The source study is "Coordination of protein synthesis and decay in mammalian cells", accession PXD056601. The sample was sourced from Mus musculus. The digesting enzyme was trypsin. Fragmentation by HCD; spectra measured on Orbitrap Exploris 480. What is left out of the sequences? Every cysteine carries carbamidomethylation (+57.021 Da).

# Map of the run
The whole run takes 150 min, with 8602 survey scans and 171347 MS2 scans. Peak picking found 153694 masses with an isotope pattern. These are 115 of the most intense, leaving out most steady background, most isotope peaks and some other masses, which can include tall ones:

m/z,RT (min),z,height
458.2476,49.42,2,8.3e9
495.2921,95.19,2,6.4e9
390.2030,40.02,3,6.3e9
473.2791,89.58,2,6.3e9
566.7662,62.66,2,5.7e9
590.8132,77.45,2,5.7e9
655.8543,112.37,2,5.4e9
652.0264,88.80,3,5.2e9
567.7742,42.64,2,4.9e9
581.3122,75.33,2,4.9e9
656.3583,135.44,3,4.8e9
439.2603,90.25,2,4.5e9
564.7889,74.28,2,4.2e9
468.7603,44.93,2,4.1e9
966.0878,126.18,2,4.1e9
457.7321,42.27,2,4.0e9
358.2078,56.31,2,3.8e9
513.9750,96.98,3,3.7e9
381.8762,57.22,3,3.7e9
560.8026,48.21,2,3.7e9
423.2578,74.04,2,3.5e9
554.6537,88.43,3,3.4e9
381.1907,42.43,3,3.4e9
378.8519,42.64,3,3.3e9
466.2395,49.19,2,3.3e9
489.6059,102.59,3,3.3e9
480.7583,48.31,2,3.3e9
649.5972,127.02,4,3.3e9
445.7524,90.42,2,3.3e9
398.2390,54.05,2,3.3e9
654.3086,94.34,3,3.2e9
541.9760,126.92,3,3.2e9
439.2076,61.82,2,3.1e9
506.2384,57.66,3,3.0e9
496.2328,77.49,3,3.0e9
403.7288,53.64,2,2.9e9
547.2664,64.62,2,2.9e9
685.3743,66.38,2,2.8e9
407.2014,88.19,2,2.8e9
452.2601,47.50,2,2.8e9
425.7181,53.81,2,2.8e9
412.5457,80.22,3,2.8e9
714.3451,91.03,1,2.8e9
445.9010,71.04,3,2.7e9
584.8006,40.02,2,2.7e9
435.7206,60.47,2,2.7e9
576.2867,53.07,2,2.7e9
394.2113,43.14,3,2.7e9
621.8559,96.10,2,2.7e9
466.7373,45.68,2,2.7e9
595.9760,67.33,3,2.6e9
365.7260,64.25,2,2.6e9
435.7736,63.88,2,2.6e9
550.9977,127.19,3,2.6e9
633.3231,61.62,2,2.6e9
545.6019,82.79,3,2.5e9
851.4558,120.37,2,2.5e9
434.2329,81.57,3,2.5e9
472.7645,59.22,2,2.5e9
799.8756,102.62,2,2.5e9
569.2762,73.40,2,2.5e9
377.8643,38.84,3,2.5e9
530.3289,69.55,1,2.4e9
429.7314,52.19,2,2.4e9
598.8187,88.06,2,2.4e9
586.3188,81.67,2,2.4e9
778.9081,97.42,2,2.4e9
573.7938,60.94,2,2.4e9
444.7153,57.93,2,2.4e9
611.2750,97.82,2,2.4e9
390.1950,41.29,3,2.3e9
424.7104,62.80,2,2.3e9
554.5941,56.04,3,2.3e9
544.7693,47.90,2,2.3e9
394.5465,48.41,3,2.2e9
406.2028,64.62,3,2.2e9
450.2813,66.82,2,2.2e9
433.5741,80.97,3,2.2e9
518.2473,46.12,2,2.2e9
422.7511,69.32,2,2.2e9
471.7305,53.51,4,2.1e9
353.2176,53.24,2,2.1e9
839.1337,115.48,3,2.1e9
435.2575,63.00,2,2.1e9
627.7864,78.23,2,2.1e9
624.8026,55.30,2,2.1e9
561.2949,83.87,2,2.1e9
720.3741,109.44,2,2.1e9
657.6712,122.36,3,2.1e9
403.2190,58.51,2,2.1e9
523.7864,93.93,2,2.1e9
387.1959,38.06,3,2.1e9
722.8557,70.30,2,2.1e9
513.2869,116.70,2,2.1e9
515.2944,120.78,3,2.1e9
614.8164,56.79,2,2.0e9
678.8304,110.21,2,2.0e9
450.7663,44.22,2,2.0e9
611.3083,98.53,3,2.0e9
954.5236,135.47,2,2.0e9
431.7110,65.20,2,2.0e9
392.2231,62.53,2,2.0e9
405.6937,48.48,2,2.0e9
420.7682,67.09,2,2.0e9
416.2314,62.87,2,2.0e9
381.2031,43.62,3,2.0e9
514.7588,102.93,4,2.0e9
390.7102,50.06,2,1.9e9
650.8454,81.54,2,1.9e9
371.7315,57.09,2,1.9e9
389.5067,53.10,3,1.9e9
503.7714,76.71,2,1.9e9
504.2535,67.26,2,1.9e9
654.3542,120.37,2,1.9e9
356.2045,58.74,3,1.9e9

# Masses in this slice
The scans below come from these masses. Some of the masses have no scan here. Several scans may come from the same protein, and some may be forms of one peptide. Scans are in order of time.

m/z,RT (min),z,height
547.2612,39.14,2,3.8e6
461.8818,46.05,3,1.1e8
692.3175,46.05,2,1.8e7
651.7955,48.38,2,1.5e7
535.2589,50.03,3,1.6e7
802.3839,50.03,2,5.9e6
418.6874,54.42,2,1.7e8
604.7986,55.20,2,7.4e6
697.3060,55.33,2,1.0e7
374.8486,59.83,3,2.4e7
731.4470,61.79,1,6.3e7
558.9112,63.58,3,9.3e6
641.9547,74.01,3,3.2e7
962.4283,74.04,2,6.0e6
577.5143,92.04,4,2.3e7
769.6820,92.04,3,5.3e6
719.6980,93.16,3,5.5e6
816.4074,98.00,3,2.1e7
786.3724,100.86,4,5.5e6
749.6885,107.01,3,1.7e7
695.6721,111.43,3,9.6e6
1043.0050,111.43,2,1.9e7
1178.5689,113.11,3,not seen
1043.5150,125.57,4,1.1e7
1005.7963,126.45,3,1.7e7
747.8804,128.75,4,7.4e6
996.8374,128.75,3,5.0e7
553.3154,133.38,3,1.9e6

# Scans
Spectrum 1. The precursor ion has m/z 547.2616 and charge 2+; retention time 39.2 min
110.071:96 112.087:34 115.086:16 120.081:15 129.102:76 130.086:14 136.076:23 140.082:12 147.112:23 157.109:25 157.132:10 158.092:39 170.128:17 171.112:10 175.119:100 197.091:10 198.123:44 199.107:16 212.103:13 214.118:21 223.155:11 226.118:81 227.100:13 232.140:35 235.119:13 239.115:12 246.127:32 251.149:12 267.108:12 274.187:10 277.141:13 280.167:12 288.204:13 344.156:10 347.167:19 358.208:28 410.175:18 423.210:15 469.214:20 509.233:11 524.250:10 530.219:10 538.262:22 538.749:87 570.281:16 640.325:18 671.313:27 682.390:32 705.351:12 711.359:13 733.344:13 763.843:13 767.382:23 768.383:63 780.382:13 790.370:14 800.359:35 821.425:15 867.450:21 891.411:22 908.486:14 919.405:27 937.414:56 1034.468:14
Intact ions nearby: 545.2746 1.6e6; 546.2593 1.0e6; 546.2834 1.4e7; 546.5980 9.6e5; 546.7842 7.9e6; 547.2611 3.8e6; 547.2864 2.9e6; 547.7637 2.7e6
Leading candidate: RHEFYGER
Posterior probability: 99%
Ions assigned:
y1+ +R: 175.12
y4+ +YGE: 524.25
y5+ +F: 671.31
y6+ +E: 800.36
y7+ +H: 937.41
y7++: 469.21
b3+ +RHE: 423.21
b4+ +F: 570.28
b5+ +Y: 733.34
b6+ +G: 790.37
b7+ +E: 919.41
y1-H2O+: 157.11
y1-NH3+: 158.09
y3-NH3+: 344.16
b2-NH3+: 277.14
a5+: 705.35
a7+: 891.41
prec-H2O++: 538.26
prec-NH3++: 538.75
internal HE-CO: 239.12
internal HE: 267.11
immonium H: 110.07
immonium R-NH3: 112.09
immonium F: 120.08
immonium Y: 136.08

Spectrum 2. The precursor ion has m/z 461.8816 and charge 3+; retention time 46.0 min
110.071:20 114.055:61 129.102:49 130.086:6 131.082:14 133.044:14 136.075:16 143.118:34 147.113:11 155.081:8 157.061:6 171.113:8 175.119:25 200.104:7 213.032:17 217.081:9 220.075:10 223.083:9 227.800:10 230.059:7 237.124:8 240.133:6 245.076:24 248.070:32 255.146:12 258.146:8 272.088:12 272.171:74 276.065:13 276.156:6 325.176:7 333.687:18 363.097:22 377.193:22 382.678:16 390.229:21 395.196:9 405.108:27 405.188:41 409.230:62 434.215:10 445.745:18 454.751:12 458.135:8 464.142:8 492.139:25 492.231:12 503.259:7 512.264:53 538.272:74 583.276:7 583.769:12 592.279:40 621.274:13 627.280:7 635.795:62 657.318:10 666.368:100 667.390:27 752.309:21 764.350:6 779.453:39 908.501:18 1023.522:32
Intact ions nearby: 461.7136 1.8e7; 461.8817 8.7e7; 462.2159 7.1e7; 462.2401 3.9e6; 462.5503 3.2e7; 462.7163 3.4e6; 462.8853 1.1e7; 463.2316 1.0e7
Leading candidate: [+42.0106]-ASCDEIKEHPR
Posterior probability: 99%
Ions assigned:
y1+ +R: 175.12
y2+ +P: 272.17
y3+ +H: 409.23
y4+ +E: 538.27
y5+ +K: 666.37
y5++: 333.69
y6+ +I: 779.45
y6++: 390.23
y7+ +E: 908.50
y7++: 454.75
y8+ +D: 1023.52
y8++: 512.26
y9++ +C: 592.28
y10++ +S: 635.80
b1+ +[+42.0106]-A: 114.06
y2-NH3+: 255.15
y5-NH3++: 325.18
y7-H2O++: 445.75
y8-H2O++: 503.26
y9-H2O++: 583.28
y9-NH3++: 583.77
y10-NH3++: 627.28
b4-H2O+: 458.14
internal DE-CO: 217.08
internal SC-CO: 220.08
internal SC-H2O: 230.06
internal KE-H2O: 240.13
internal DE: 245.08
internal SC: 248.07
internal KE: 258.15
internal CD: 276.07
internal SCD: 363.10
internal CDE: 405.11
internal SCDE: 492.14
immonium H: 110.07
immonium C(cam): 133.04

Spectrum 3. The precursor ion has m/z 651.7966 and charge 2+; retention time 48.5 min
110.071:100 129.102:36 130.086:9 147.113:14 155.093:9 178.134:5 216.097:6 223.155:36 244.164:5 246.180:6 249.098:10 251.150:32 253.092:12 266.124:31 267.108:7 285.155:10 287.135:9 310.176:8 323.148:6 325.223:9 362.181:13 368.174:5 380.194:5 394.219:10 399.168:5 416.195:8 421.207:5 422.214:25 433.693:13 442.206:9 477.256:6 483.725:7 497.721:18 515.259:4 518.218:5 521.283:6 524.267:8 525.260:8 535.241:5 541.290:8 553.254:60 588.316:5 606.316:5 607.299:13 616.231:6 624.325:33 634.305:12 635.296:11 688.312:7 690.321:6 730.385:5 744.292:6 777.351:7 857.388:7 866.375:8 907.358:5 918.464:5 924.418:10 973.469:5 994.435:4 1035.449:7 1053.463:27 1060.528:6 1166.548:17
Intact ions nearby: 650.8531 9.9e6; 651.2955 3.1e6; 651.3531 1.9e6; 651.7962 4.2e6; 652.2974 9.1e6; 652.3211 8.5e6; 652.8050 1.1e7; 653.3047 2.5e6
Leading candidate: EEAGGEAAAAAAER
Posterior probability: 60%
Ions assigned:
y6+: 588.32
y8+ +AA: 730.39
y11+ +GGE: 973.47
y2-NH3+: 287.14
y9-H2O++: 421.21

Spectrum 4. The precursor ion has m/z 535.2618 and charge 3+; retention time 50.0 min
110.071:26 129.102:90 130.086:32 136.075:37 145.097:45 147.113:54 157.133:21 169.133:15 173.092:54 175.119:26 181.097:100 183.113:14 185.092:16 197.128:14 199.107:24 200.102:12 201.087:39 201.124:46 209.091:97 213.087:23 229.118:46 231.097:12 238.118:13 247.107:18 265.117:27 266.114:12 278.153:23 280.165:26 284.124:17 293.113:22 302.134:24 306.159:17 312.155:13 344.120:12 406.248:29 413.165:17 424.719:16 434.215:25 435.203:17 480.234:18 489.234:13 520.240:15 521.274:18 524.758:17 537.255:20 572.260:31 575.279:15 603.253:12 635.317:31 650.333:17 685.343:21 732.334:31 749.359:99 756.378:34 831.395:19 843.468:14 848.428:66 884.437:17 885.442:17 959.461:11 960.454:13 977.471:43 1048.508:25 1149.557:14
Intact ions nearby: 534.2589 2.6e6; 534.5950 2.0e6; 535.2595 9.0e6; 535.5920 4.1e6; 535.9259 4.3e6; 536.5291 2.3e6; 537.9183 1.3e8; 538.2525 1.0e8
Leading candidate: EPVETAEVNNDKMK
Posterior probability: 90%
Ions assigned:
y1+ +K: 147.11
y2+ +M: 278.15
y3+ +K: 406.25
y4+ +D: 521.27
y5+ +N: 635.32
y6+ +N: 749.36
y7+ +V: 848.43
y7++: 424.72
y8+ +E: 977.47
y8++: 489.23
y9+ +A: 1048.51
y9++: 524.76
y10+ +T: 1149.56
y10++: 575.28
y1-H2O+: 129.10
y1-NH3+: 130.09
y6-NH3+: 732.33
y7-NH3+: 831.40
y8-H2O+: 959.46
y8-H2O++: 480.23
b2-H2O+: 209.09
a2+: 199.11
internal ETA-H2O: 284.12
internal ETA: 302.13
internal NND: 344.12
Apparently also in the isolation window: LAQALHEMR (2+, m/z 534.78): y1+ 175.12, y2+ 306.16, y3+ 435.20, y4+ 572.26, y5+ 685.34, y6+ 756.38, y7+ 884.44

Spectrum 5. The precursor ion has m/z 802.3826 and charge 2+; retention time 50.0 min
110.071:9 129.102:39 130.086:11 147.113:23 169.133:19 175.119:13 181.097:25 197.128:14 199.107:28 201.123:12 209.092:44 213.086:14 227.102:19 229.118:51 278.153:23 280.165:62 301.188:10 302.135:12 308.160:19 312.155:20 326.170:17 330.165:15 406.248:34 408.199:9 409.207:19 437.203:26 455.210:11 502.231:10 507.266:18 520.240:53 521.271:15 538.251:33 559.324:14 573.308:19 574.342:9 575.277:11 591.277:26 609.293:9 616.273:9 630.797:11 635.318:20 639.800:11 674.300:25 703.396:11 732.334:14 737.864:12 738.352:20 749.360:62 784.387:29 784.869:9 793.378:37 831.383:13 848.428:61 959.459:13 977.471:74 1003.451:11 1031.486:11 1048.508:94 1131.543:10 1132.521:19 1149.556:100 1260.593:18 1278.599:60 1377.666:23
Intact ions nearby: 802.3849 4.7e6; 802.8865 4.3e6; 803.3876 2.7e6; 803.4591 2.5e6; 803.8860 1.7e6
The same neutral mass as scan 4, at another charge and at about the same time. The peaks in common include scan 4's y4+, y5+, y6+, y7+, y8+, y9+, y10+ and y10++.
Leading candidate: EPVETAEVNNDKMK
Posterior probability: 99%
Ions assigned:
y1+ +K: 147.11
y2+ +M: 278.15
y3+ +K: 406.25
y4+ +D: 521.27
y5+ +N: 635.32
y6+ +N: 749.36
y7+ +V: 848.43
y8+ +E: 977.47
y9+ +A: 1048.51
y10+ +T: 1149.56
y10++: 575.28
y11+ +E: 1278.60
y11++: 639.80
y12+ +V: 1377.67
y13++ +P: 737.86
b2+ +EP: 227.10
b3+ +V: 326.17
b4+ +E: 455.21
y1-H2O+: 129.10
y1-NH3+: 130.09
y6-NH3+: 732.33
y8-H2O+: 959.46
y9-NH3+: 1031.49
y10-H2O+: 1131.54
y10-NH3+: 1132.52
y11-H2O+: 1260.59
y11-H2O++: 630.80
b2-H2O+: 209.09
b3-H2O+: 308.16
b4-H2O+: 437.20
b5-H2O+: 538.25
b6-H2O+: 609.29
a2+: 199.11
prec-H2O++: 793.38
internal PV-CO: 169.13
internal PV: 197.13
internal VE-CO: 201.12
internal VE: 229.12
internal ETA: 302.14
internal VET-H2O: 312.16
internal VET: 330.17

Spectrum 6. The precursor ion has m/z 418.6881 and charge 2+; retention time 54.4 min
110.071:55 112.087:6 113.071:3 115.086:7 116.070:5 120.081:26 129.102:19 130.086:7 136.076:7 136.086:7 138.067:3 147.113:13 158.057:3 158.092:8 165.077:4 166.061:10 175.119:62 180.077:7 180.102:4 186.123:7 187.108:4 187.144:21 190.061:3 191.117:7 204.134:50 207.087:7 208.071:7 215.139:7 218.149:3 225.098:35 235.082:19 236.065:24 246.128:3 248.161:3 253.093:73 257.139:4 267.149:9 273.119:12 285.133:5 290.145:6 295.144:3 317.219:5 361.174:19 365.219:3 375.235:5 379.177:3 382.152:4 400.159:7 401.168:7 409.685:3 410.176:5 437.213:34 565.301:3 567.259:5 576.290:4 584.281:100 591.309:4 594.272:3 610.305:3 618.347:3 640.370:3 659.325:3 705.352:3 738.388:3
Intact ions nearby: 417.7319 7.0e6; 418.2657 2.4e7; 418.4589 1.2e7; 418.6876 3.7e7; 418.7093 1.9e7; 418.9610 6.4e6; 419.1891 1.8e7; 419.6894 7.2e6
Leading candidate: no reliable match

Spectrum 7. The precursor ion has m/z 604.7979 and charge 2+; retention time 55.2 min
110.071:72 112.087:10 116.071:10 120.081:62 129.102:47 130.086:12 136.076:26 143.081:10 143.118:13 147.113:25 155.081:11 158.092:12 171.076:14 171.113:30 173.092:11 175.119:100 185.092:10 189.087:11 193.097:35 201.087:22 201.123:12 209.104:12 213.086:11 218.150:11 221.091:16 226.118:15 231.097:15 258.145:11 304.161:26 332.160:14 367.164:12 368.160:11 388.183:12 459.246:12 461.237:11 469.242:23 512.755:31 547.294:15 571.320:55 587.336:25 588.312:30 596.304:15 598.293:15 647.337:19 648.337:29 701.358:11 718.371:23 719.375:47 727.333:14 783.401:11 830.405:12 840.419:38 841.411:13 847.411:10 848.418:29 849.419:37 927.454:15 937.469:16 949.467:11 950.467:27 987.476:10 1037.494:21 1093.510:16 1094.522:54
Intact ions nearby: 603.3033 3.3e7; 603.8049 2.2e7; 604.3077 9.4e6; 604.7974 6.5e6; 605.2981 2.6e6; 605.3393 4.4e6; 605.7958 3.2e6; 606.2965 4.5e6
Leading candidate: AEAPGPDPVAER
Posterior probability: 99%
Ions assigned:
y1+ +R: 175.12
y2+ +E: 304.16
y5+ +PVA: 571.32
y7+ +PD: 783.40
y8+ +G: 840.42
y9+ +P: 937.47
y9++: 469.24
b2+ +AE: 201.09
y1-NH3+: 158.09
a2+: 173.09
internal APG: 226.12
internal PGPD: 367.16
immonium R-NH3: 112.09

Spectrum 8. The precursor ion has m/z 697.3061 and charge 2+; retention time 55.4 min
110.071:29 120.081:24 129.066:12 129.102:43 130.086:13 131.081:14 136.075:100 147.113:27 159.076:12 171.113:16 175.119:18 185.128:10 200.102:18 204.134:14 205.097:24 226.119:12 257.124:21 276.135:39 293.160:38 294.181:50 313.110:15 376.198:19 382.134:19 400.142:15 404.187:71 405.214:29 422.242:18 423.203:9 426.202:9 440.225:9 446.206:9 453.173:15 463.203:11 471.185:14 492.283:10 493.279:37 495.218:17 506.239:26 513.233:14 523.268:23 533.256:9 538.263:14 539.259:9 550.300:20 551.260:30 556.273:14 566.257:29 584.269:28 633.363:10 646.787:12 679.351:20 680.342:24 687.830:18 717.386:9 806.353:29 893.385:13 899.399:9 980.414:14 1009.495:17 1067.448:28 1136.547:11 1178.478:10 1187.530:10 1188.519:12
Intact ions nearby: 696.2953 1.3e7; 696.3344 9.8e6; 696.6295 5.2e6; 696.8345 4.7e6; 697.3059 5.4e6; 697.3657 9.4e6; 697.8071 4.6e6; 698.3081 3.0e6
Leading candidate: TPQSSSPMDQMGK
Posterior probability: 90%
Ions assigned:
y1+ +K: 147.11
y2+ +G: 204.13
y7+: 806.35
y8+ +S: 893.39
y9+ +S: 980.41
y10+ +S: 1067.45
y12++ +PQ: 646.79
y1-H2O+: 129.10
y1-NH3+: 130.09
y4-NH3+: 446.21
y11-NH3+: 1178.48
a2+: 171.11

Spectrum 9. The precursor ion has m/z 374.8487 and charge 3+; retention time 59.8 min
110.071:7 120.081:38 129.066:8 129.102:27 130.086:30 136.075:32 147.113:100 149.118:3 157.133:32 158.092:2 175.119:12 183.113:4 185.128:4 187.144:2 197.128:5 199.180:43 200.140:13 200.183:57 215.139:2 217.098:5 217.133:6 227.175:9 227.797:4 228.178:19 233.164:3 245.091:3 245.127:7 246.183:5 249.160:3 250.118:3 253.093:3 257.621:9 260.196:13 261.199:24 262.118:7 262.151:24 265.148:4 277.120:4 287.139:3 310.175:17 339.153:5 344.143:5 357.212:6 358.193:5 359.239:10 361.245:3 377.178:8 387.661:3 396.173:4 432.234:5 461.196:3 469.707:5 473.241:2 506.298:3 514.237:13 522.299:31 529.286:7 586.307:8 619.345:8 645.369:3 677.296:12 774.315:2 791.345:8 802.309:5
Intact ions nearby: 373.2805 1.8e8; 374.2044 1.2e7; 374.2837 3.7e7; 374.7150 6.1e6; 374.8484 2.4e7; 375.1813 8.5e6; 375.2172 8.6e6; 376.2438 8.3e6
Leading candidate: ALFNYHDSR
Posterior probability: 99%
Ions assigned:
y1+ +R: 175.12
y2+ +S: 262.15
y3+ +D: 377.18
y4+ +H: 514.24
y4++: 257.62
y5+ +Y: 677.30
y5++: 339.15
y6+ +N: 791.35
y6++: 396.17
y7++ +F: 469.71
b2+ +AL: 185.13
y1-NH3+: 158.09
y2-NH3+: 245.13
y6-NH3+: 774.32
y6-NH3++: 387.66
y7-NH3++: 461.20
a2+: 157.13
immonium H: 110.07
immonium F: 120.08
immonium Y: 136.08

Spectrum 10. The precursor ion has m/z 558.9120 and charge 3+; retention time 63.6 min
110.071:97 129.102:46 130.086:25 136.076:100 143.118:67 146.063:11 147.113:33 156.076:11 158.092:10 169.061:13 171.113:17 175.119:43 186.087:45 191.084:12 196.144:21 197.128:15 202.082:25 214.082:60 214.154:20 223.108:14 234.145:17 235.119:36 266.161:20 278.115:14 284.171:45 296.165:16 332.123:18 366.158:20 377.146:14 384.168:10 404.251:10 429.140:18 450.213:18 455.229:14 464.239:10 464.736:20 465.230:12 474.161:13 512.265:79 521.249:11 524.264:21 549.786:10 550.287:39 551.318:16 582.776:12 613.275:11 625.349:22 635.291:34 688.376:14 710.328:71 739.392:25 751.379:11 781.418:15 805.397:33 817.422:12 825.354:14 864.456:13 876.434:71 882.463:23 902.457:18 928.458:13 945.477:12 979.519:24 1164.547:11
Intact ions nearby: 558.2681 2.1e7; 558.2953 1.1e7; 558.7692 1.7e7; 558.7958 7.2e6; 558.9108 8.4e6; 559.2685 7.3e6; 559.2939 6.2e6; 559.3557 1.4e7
Leading candidate: MSYEPNKDPYGSMR
Posterior probability: 90%
Ions assigned:
y1+ +R: 175.12
y4+ +GSM: 450.21
y5+ +Y: 613.28
y6+ +P: 710.33
y7+ +D: 825.35
y10+ +PNK: 1164.55
y10++: 582.78
y1-NH3+: 158.09
a2+: 191.08
immonium Y: 136.08
Apparently also in the isolation window: GIQEHFGLSK (2+, m/z 558.30): y1+ 147.11, b2+ 171.11, y2+ 234.15, y4+ 404.25, y5+ 551.32, y6+ 688.38, y7+ 817.42, y8+ 945.48

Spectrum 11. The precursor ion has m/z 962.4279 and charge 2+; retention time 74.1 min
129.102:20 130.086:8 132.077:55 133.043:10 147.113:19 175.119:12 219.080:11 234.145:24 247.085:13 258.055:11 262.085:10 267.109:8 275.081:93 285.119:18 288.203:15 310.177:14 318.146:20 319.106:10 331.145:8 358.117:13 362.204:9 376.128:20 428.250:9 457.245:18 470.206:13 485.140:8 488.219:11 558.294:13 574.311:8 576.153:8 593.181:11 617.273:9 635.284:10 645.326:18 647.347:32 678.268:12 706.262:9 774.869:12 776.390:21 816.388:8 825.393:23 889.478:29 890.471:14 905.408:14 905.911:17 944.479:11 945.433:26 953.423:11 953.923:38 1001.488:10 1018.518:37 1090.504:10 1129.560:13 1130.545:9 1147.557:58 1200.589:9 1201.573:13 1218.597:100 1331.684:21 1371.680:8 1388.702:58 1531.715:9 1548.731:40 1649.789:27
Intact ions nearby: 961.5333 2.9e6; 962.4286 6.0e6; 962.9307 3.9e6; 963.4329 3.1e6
Leading candidate: NCTCGLAEELEREQSK
Posterior probability: 99%
Ions assigned:
y1+ +K: 147.11
y2+ +S: 234.15
y3+ +Q: 362.20
y5+ +RE: 647.35
y6+ +E: 776.39
y7+ +L: 889.48
y8+ +E: 1018.52
y9+ +E: 1147.56
y10+ +A: 1218.60
y11+ +L: 1331.68
y12+ +G: 1388.70
y13+ +C: 1548.73
y13++: 774.87
y14+ +T: 1649.79
y14++: 825.39
y15++ +C: 905.41
b2+ +NC: 275.08
b3+ +T: 376.13
b5+ +CG: 593.18
b6+ +L: 706.26
y1-H2O+: 129.10
y1-NH3+: 130.09
y8-NH3+: 1001.49
y10-H2O+: 1200.59
y10-NH3+: 1201.57
y12-NH3+: 1371.68
y13-NH3+: 1531.72
y14-H2O++: 816.39
b2-NH3+: 258.06
b3-H2O+: 358.12
b5-NH3+: 576.15
a2+: 247.09
a6+: 678.27
prec-H2O++: 953.42
prec-NH3++: 953.92
internal CT: 262.09
internal TCG: 319.11
internal CGL: 331.15
immonium C(cam): 133.04
y15++ isotope: 905.91

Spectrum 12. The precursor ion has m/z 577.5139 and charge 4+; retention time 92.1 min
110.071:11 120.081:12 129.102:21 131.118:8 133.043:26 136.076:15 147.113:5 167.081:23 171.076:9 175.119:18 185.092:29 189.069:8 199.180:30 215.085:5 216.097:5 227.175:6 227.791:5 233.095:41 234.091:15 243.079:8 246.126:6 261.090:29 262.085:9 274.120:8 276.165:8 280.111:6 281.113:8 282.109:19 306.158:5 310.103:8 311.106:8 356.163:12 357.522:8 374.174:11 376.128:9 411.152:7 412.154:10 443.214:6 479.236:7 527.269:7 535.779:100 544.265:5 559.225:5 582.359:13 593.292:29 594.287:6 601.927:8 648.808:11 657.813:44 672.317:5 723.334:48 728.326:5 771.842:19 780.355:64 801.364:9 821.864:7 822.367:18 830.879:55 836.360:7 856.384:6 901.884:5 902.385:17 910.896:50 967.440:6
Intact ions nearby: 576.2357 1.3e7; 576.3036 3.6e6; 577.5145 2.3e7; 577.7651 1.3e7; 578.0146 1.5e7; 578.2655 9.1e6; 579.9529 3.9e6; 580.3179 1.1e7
Leading candidate: EMLICTNMEDLREQTHMR
Posterior probability: 99%
Ions assigned:
y1+ +R: 175.12
y2+ +M: 306.16
y3+ +H: 443.21
y4+ +T: 544.27
y5+ +Q: 672.32
y6+ +E: 801.36
y7++ +R: 479.24
y8++ +L: 535.78
y8+++: 357.52
y9++ +D: 593.29
y10++ +E: 657.81
y11++ +M: 723.33
y12++ +N: 780.36
y13++ +T: 830.88
y14++ +C: 910.90
y15++ +I: 967.44
b2+ +EM: 261.09
b3+ +L: 374.17
y8-NH3++: 527.27
y10-H2O++: 648.81
y12-NH3++: 771.84
y13-NH3++: 822.37
y14-H2O++: 901.88
y14-NH3++: 902.39
b2-H2O+: 243.08
b3-H2O+: 356.16
a2+: 233.10
internal LI-CO: 199.18
internal TN: 216.10
internal LI: 227.18
internal CT-CO: 234.09
internal IC-CO: 246.13
internal CT: 262.09
internal IC: 274.12
internal CTN: 376.13
immonium H: 110.07
immonium C(cam): 133.04

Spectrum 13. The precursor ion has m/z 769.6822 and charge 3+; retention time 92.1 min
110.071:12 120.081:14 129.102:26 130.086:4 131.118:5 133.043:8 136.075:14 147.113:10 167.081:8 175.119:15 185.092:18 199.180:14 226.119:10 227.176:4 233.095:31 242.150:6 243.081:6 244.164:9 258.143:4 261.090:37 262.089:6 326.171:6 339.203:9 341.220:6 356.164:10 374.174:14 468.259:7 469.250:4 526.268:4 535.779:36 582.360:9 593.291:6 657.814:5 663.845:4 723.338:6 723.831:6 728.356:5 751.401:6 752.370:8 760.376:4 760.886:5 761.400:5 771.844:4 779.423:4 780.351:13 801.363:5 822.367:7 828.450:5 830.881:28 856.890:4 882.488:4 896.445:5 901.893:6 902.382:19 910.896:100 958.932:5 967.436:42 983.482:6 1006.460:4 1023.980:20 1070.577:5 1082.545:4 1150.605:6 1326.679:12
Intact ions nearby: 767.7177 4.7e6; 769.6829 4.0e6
The same neutral mass as scan 12, at another charge and at about the same time. Shared peaks include that scan's y8++, y9++, y10++, y11++, y12++, y13++, y14++ and y15++.
Leading candidate: EMLICTNMEDLREQTHMR
Posterior probability: 99%
Ions assigned:
y1+ +R: 175.12
y6+: 801.36
y8++ +LR: 535.78
y9++ +D: 593.29
y10++ +E: 657.81
y11++ +M: 723.34
y12++ +N: 780.35
y13++ +T: 830.88
y14++ +C: 910.90
y15++ +I: 967.44
y16++ +L: 1023.98
b2+ +EM: 261.09
b3+ +L: 374.17
y12-NH3++: 771.84
y13-NH3++: 822.37
y14-H2O++: 901.89
y14-NH3++: 902.38
y15-NH3++: 958.93
b2-H2O+: 243.08
b3-H2O+: 356.16
b4-H2O+: 469.25
a2+: 233.10
internal LI-CO: 199.18
internal LI: 227.18
immonium H: 110.07
immonium C(cam): 133.04

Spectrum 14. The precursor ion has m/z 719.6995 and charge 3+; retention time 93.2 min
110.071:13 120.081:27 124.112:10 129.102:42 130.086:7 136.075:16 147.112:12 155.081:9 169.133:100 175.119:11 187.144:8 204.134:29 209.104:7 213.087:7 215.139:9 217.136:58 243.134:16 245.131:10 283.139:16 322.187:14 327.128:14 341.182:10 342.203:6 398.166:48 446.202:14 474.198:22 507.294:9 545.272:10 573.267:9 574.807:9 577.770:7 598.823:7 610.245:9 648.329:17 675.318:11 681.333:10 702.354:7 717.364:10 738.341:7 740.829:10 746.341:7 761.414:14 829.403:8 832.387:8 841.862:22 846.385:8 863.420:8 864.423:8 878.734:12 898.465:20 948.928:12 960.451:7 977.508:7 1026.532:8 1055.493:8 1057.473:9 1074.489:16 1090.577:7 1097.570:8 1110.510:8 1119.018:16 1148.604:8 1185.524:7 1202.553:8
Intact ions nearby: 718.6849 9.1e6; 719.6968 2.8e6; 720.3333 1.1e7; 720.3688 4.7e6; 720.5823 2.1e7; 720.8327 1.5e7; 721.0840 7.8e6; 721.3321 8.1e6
Leading candidate: unidentified
Part of the spectrum fits: LMPGQDPDKTISDMFQNQDRNQDGK (4+, m/z 720.33): y1+ 147.11, y2+ 204.13, b2+ 245.13, y6+ 717.36, y7+ 832.39, y8+ 960.45, y9+ 1074.49, y10+ 1202.55

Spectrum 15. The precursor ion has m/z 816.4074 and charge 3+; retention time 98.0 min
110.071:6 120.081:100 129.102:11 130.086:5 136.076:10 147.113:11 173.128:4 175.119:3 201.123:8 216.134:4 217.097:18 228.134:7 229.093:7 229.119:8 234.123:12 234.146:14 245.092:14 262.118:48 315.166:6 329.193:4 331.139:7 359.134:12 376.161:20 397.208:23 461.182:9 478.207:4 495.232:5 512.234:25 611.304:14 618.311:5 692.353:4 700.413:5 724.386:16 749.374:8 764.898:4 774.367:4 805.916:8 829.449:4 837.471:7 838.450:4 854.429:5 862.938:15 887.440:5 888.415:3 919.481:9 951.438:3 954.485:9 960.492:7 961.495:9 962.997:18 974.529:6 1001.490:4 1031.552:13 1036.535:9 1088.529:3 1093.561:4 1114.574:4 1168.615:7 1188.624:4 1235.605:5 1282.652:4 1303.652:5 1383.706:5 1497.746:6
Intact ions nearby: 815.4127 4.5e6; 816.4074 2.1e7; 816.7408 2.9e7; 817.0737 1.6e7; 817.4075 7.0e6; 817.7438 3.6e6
Leading candidate: FNNFSLNLNTNHGHILVDYSK
Posterior probability: 99%
Ions assigned:
y1+ +K: 147.11
y2+ +S: 234.15
y3+ +Y: 397.21
y4+ +D: 512.23
y5+ +V: 611.30
y6+ +L: 724.39
y7+ +I: 837.47
y8+ +H: 974.53
y9+ +G: 1031.55
y10+ +H: 1168.62
y11+ +N: 1282.65
y12+ +T: 1383.71
y12++: 692.35
y13+ +N: 1497.75
y13++: 749.37
y14++ +L: 805.92
y15++ +N: 862.94
y16++ +L: 919.48
y17++ +S: 963.00
y18++ +F: 1036.54
y19++ +N: 1093.56
b2+ +FN: 262.12
b3+ +N: 376.16
y1-H2O+: 129.10
y1-NH3+: 130.09
y2-H2O+: 216.13
y15-NH3++: 854.43
y17-NH3++: 954.49
b2-NH3+: 245.09
b3-NH3+: 359.13
a2+: 234.12
internal SL-CO: 173.13
internal SL: 201.12
internal LN: 228.13
internal NN: 229.09
internal SLN: 315.17
immonium H: 110.07
immonium F: 120.08
immonium Y: 136.08

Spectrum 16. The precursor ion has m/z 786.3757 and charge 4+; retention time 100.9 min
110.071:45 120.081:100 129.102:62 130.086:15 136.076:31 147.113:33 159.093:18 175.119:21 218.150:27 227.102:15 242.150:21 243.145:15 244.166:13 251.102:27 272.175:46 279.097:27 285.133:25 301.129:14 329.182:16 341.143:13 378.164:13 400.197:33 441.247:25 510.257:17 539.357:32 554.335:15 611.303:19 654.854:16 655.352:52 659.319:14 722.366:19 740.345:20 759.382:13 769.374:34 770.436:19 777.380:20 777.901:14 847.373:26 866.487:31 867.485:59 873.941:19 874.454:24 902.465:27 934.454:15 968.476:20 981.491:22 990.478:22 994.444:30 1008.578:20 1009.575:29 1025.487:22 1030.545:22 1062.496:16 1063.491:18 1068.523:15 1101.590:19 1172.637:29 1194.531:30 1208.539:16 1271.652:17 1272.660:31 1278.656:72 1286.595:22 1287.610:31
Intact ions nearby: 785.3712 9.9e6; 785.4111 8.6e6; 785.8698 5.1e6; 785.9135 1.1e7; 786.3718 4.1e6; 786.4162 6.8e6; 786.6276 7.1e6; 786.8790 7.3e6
Leading candidate: CKLQEMGFVDMGPENKPLSLQETYEAK
Posterior probability: 99%
Ions assigned:
y1+ +K: 147.11
y2+ +A: 218.15
y4+ +YE: 510.26
y5+ +T: 611.30
y6+ +E: 740.35
y8+ +LQ: 981.49
y9+ +S: 1068.52
y11+ +PL: 1278.66
y15++: 873.94
y16++ +G: 902.47
y18++ +DM: 1025.49
b5+: 659.32
b7+ +MG: 847.37
b8+ +F: 994.44
b10+ +VD: 1208.54
y1-H2O+: 129.10
y1-NH3+: 130.09
y3-H2O+: 329.18
internal PEN: 341.14
immonium F: 120.08
immonium Y: 136.08

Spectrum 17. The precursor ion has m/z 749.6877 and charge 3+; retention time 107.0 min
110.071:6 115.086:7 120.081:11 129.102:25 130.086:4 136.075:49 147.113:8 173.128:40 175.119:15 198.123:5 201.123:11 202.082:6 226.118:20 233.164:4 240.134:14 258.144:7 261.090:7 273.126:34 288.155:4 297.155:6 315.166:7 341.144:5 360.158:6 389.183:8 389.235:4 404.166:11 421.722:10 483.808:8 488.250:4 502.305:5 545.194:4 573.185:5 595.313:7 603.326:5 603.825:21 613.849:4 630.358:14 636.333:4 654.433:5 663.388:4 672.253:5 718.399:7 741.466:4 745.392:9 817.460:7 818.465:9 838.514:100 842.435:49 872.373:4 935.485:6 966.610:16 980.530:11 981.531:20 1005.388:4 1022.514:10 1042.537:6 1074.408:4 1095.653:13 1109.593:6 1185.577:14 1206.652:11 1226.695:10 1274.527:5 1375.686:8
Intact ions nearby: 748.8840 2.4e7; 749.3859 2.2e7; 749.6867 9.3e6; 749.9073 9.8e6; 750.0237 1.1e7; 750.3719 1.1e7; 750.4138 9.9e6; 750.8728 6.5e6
Leading candidate: SLSMCGHVGFESLPDQLVDR
Posterior probability: 90%
Ions assigned:
y1+ +R: 175.12
y5+: 630.36
y7+ +PD: 842.44
y7++: 421.72
y12+: 1375.69
b2+ +SL: 201.12
b3+ +S: 288.16
b8+: 872.37
b12-H2O+: 1274.53
a2+: 173.13
internal PDQ: 341.14
immonium H: 110.07
immonium F: 120.08
Apparently also in the isolation window: AGYPQYVSEILEK (2+, m/z 748.88): y1+ 147.11, b4+ 389.18, y6+ 718.40, y7+ 817.46, y8+ 980.53

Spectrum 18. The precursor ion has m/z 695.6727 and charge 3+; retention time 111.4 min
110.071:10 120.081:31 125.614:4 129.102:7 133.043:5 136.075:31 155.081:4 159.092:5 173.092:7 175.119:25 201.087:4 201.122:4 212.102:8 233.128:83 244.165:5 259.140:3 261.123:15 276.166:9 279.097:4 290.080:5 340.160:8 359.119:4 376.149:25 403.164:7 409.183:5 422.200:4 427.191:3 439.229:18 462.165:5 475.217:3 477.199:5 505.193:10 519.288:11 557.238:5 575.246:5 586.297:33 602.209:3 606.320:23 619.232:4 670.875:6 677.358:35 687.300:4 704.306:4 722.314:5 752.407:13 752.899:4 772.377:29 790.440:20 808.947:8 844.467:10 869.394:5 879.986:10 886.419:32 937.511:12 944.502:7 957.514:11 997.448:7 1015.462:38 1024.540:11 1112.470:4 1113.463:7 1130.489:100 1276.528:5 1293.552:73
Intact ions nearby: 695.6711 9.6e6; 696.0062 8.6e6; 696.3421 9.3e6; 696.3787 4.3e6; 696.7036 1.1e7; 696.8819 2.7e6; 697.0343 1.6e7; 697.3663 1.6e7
Leading candidate: ATCELFPNQSFLASGSSIR
Posterior probability: 99%
Ions assigned:
y1+ +R: 175.12
y5+: 519.29
y6+ +S: 606.32
y7+ +A: 677.36
y8+ +L: 790.44
y9+ +F: 937.51
y10+ +S: 1024.54
b2+ +AT: 173.09
b4+ +CE: 462.17
b5+ +L: 575.25
b6+ +F: 722.31
b2-H2O+: 155.08
b5-H2O+: 557.24
b6-H2O+: 704.31
b10-H2O+: 1130.49
internal PNQ: 340.16
internal CEL: 403.16
internal PNQS: 427.19
immonium F: 120.08
immonium C(cam): 133.04

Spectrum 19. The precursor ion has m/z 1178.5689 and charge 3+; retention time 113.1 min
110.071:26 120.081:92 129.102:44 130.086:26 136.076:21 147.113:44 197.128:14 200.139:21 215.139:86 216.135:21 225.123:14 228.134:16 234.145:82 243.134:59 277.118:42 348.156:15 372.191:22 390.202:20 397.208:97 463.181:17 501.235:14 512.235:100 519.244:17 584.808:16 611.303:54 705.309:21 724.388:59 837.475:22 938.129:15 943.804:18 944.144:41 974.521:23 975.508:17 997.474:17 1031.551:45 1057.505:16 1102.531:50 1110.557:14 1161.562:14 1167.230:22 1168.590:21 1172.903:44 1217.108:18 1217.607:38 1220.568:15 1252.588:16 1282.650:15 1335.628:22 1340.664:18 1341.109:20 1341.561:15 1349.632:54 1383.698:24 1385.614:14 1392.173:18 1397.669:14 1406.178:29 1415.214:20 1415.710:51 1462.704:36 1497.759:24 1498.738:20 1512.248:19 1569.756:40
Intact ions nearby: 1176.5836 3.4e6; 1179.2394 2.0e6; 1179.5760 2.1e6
Compared with scan 15, this peptide measures about 1086.48 Da heavier. Recurring here: that scan's y4+, y5+, y6+, y7+, y8+, y9+, y11+ and y12+.
Leading candidate: ELFEADPERFNNFSLNLNTNHGHILVDYSK
Posterior probability: 99%
Ions assigned:
y1+ +K: 147.11
y2+ +S: 234.15
y3+ +Y: 397.21
y4+ +D: 512.24
y5+ +V: 611.30
y6+ +L: 724.39
y7+ +I: 837.48
y8+ +H: 974.52
y9+ +G: 1031.55
y10++ +H: 584.81
y11+ +N: 1282.65
y12+ +T: 1383.70
y24++: 1415.21
b2+ +EL: 243.13
b3+ +F: 390.20
b4+ +E: 519.24
b6+ +AD: 705.31
y1-H2O+: 129.10
y1-NH3+: 130.09
y2-H2O+: 216.14
b2-H2O+: 225.12
b3-H2O+: 372.19
b4-H2O+: 501.24
a2+: 215.14
prec-NH3+++: 1172.90
internal LN-CO: 200.14
internal LN: 228.13
internal FE: 277.12
internal FEA: 348.16
internal FEAD: 463.18
immonium H: 110.07
immonium F: 120.08
immonium Y: 136.08
y24++ isotope: 1415.71

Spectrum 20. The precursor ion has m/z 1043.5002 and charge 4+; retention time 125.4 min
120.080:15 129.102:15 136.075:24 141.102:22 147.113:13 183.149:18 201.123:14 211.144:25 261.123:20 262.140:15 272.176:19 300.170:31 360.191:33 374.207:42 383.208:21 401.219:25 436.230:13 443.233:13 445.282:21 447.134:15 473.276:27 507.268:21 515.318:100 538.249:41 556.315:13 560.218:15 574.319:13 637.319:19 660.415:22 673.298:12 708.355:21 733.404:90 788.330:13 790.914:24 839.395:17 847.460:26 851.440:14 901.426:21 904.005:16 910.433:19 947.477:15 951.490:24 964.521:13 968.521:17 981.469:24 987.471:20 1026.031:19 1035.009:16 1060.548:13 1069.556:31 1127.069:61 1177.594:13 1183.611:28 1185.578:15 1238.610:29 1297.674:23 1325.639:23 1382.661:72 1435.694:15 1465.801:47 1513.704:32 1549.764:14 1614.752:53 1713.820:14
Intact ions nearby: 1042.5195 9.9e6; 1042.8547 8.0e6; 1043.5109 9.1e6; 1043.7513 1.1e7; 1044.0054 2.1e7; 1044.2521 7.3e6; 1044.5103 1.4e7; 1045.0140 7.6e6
Leading candidate: LWTLSANDMEDDSVDLIDSDELLDPEDLKRPDPASLK
Posterior probability: 90%
Ions assigned:
y1+ +K: 147.11
y5+: 515.32
y13+: 1465.80
y13++: 733.40
y14++ +D: 790.91
y15++ +L: 847.46
y16++ +L: 904.01
y17++ +E: 968.52
y18++ +D: 1026.03
y19++ +S: 1069.56
y20++ +D: 1127.07
y21++ +I: 1183.61
y23++ +DL: 1297.67
b2+ +LW: 300.17
b3+ +T: 401.22
b8+: 901.43
y1-H2O+: 129.10
y4-NH3++: 201.12
y19-H2O++: 1060.55
b3-H2O+: 383.21
b30-H2O++: 1713.82
a2+: 272.18
internal EDDS: 447.13

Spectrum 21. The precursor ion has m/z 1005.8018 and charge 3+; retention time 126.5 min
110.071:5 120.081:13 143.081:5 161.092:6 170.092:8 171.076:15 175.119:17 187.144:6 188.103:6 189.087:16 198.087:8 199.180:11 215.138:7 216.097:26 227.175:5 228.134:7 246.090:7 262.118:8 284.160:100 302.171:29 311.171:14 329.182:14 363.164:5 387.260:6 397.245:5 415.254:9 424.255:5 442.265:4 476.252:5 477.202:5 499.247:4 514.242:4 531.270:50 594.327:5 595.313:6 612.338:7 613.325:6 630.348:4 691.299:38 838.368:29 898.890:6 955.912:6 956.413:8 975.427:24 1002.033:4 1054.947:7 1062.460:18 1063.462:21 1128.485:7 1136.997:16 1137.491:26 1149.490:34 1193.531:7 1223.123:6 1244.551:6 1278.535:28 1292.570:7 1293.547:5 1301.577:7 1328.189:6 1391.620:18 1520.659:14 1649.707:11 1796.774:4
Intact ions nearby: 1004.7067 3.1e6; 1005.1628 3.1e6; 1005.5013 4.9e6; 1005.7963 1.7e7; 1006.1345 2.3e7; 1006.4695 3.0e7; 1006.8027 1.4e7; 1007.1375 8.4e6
Leading candidate: STLINTLFNTNFEELESSHFCPCVR
Posterior probability: 99%
Ions assigned:
y1+ +R: 175.12
y4+ +PCV: 531.27
y5+ +C: 691.30
y6+ +F: 838.37
y7+ +H: 975.43
y8+ +S: 1062.46
y9+ +S: 1149.49
y10+ +E: 1278.54
y11+ +L: 1391.62
y12+ +E: 1520.66
y13+ +E: 1649.71
y14+ +F: 1796.77
y14++: 898.89
y15++ +N: 955.91
y17++ +NT: 1063.46
y18++ +F: 1137.00
y19++ +L: 1193.53
b2+ +ST: 189.09
b3+ +L: 302.17
b4+ +I: 415.25
b6+ +NT: 630.35
y4-NH3+: 514.24
y17-NH3++: 1054.95
y18-NH3++: 1128.49
y21-NH3++: 1292.57
b2-H2O+: 171.08
b3-H2O+: 284.16
b4-H2O+: 397.25
b6-H2O+: 612.34
a2+: 161.09
a4+: 387.26
internal TL-CO: 187.14
internal NT-CO: 188.10
internal NT-H2O: 198.09
internal LI-CO: 199.18
internal TL: 215.14
internal NT: 216.10
internal LI: 227.18
internal IN: 228.13
internal FN: 262.12
internal INT-H2O: 311.17
internal INT: 329.18
internal FNT: 363.16
internal TLIN: 442.27
internal NTLF: 476.25
immonium H: 110.07
immonium F: 120.08
y15++ isotope: 956.41
y18++ isotope: 1137.49

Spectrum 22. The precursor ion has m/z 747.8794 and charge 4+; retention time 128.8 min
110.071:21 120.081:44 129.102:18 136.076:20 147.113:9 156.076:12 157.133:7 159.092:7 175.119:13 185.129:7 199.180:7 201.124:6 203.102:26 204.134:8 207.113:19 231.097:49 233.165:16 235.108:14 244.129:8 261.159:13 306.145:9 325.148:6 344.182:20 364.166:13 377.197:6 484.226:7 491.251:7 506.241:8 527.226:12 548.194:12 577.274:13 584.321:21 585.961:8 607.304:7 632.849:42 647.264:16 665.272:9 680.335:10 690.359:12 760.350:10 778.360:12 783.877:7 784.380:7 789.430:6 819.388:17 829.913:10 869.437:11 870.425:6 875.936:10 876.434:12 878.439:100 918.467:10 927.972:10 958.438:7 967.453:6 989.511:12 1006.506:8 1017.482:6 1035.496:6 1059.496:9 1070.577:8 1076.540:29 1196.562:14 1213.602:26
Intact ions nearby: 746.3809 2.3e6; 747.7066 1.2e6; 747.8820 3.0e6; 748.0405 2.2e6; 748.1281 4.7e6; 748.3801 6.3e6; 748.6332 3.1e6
Leading candidate: ESSFDVILSGVVPGSTSLHSAEVLAEMAR
Posterior probability: 99%
Ions assigned:
y1+ +R: 175.12
y3+ +MA: 377.20
y4+ +E: 506.24
y5+ +A: 577.27
y6+ +L: 690.36
y7+ +V: 789.43
y8+ +E: 918.47
y9+ +A: 989.51
y10+ +S: 1076.54
y11+ +H: 1213.60
y11++: 607.30
y16++: 829.91
y17++ +P: 878.44
y17+++: 585.96
y18++ +V: 927.97
b6+: 665.27
b7+ +I: 778.36
b10+ +LSG: 1035.50
y11-NH3+: 1196.56
y17-H2O++: 869.44
b5-H2O+: 548.19
b6-H2O+: 647.26
b7-H2O+: 760.35
b10-H2O+: 1017.48
internal LA-CO: 157.13
internal LA: 185.13
internal LS: 201.12
internal SF-CO: 207.11
internal SF: 235.11
internal SGV: 244.13
immonium H: 110.07
immonium F: 120.08
Apparently also in the isolation window: TELFIAAEGIHTGQFVYCGK (3+, m/z 747.70): y1+ 147.11, y2+ 204.13, b2+ 231.10, b3+ 344.18, y3+ 364.17, b4+ 491.25, y4+ 527.23, y9+ 1059.50

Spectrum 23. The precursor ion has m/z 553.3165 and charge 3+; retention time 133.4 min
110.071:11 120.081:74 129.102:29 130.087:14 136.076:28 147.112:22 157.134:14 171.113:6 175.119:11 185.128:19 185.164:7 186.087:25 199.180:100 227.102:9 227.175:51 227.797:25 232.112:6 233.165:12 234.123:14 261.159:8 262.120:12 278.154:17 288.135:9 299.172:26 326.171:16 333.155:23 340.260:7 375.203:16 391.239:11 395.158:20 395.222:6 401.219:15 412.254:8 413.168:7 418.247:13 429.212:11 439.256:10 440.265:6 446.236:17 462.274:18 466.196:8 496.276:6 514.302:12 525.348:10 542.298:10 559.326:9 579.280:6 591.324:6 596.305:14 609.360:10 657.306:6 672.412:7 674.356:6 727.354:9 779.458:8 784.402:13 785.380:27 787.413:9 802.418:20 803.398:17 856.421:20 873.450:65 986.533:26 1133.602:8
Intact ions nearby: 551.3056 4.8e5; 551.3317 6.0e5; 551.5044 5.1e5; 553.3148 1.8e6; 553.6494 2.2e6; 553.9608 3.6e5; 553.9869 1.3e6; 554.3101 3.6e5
Leading candidate: ILLANFLAQT[-18.0106]EALMK
Posterior probability: 85%
Could also be: ILLANFLAQTE[-18.0106]ALMK (5%)
The site of the modification is ambiguous.
Ions assigned (top candidate):
y1+ +K: 147.11
y2+ +M: 278.15
y3+ +L: 391.24
y4+ +A: 462.27
y5+ +E: 591.32
y6+ +T[-18.0106]: 674.36
y7+ +Q: 802.42
y8+ +A: 873.45
y9+ +L: 986.53
y10+ +F: 1133.60
b2+ +IL: 227.18
b3+ +L: 340.26
b5+ +AN: 525.35
b6+ +F: 672.41
y1-H2O+: 129.10
y1-NH3+: 130.09
y7-H2O+: 784.40
y7-NH3+: 785.38
y8-NH3+: 856.42
a2+: 199.18
internal LA-CO: 157.13
internal LA: 185.13
internal AN: 186.09
internal FL-CO: 233.17
internal NF-CO: 234.12
internal FL: 261.16
internal NF: 262.12
internal LAN: 299.17
internal ANF: 333.16
internal NFL: 375.20
internal LLAN: 412.25
immonium F: 120.08

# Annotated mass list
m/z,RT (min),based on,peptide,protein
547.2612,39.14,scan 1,RHEFYGER,Septin10
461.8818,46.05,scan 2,[+42.0106]-ASCDEIKEHPR,Septin10
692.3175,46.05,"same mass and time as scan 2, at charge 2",[+42.0106]-ASCDEIKEHPR,Septin10
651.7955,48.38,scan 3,EEAGGEAAAAAAER (uncertain),"Arid1a, if the peptide is right"
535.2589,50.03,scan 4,EPVETAEVNNDKMK,Ciapin1
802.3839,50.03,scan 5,EPVETAEVNNDKMK,Ciapin1
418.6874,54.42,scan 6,unknown,-
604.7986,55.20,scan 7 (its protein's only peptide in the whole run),AEAPGPDPVAER,Ano8 (rests on one peptide)
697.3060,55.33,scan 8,TPQSSSPMDQMGK,Arid1a
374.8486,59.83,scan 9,ALFNYHDSR,Septin10
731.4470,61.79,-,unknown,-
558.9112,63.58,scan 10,MSYEPNKDPYGSMR,Arid1a
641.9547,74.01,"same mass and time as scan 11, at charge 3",NCTCGLAEELEREQSK,Ciapin1
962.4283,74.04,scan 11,NCTCGLAEELEREQSK,Ciapin1
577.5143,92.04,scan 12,EMLICTNMEDLREQTHMR,Septin10
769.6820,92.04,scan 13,EMLICTNMEDLREQTHMR,Septin10
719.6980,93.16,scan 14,unknown,-
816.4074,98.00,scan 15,FNNFSLNLNTNHGHILVDYSK,Gpi
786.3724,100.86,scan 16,CKLQEMGFVDMGPENKPLSLQETYEAK,Septin10
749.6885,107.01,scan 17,SLSMCGHVGFESLPDQLVDR,Septin10
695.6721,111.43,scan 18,ATCELFPNQSFLASGSSIR,Septin10
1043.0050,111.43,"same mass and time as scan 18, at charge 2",ATCELFPNQSFLASGSSIR,Septin10
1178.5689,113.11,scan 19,ELFEADPERFNNFSLNLNTNHGHILVDYSK,Gpi
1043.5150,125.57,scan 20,LWTLSANDMEDDSVDLIDSDELLDPEDLKRPDPASLK,Ciapin1
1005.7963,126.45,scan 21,STLINTLFNTNFEELESSHFCPCVR,Septin10
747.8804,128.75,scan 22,ESSFDVILSGVVPGSTSLHSAEVLAEMAR,Ciapin1
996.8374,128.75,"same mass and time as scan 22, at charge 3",ESSFDVILSGVVPGSTSLHSAEVLAEMAR,Ciapin1
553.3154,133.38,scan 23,ILLANFLAQT[-18.0106]EALMK (site uncertain),Gpi

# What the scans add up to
- Scans 1, 2, 9, 12, 13, 16, 17, 18 and 21: 8 peptides of Septin-10 (Septin10, Q8C650). These scans cover residues 2-32, 53-77, 136-144, 273-290, 298-332 and 398-416 of its 452 residues.
- Scans 4, 5, 11, 20 and 22: 4 peptides of Anamorsin (Ciapin1, Q8WTY4). These scans cover residues 57-85, 97-110, 195-231 and 246-261 of its 309 residues.
- Scans 8 and 10: 2 peptides of AT-rich interactive domain-containing protein 1A (Arid1a, A2BH40). These scans cover residues 379-391 and 1225-1238 of its 2283 residues. Scan 3 may belong here too.
- Scans 15, 19 and 23: 3 peptides of Glucose-6-phosphate isomerase (Gpi, P06745). These scans cover residues 28-57 and 424-438 of its 558 residues.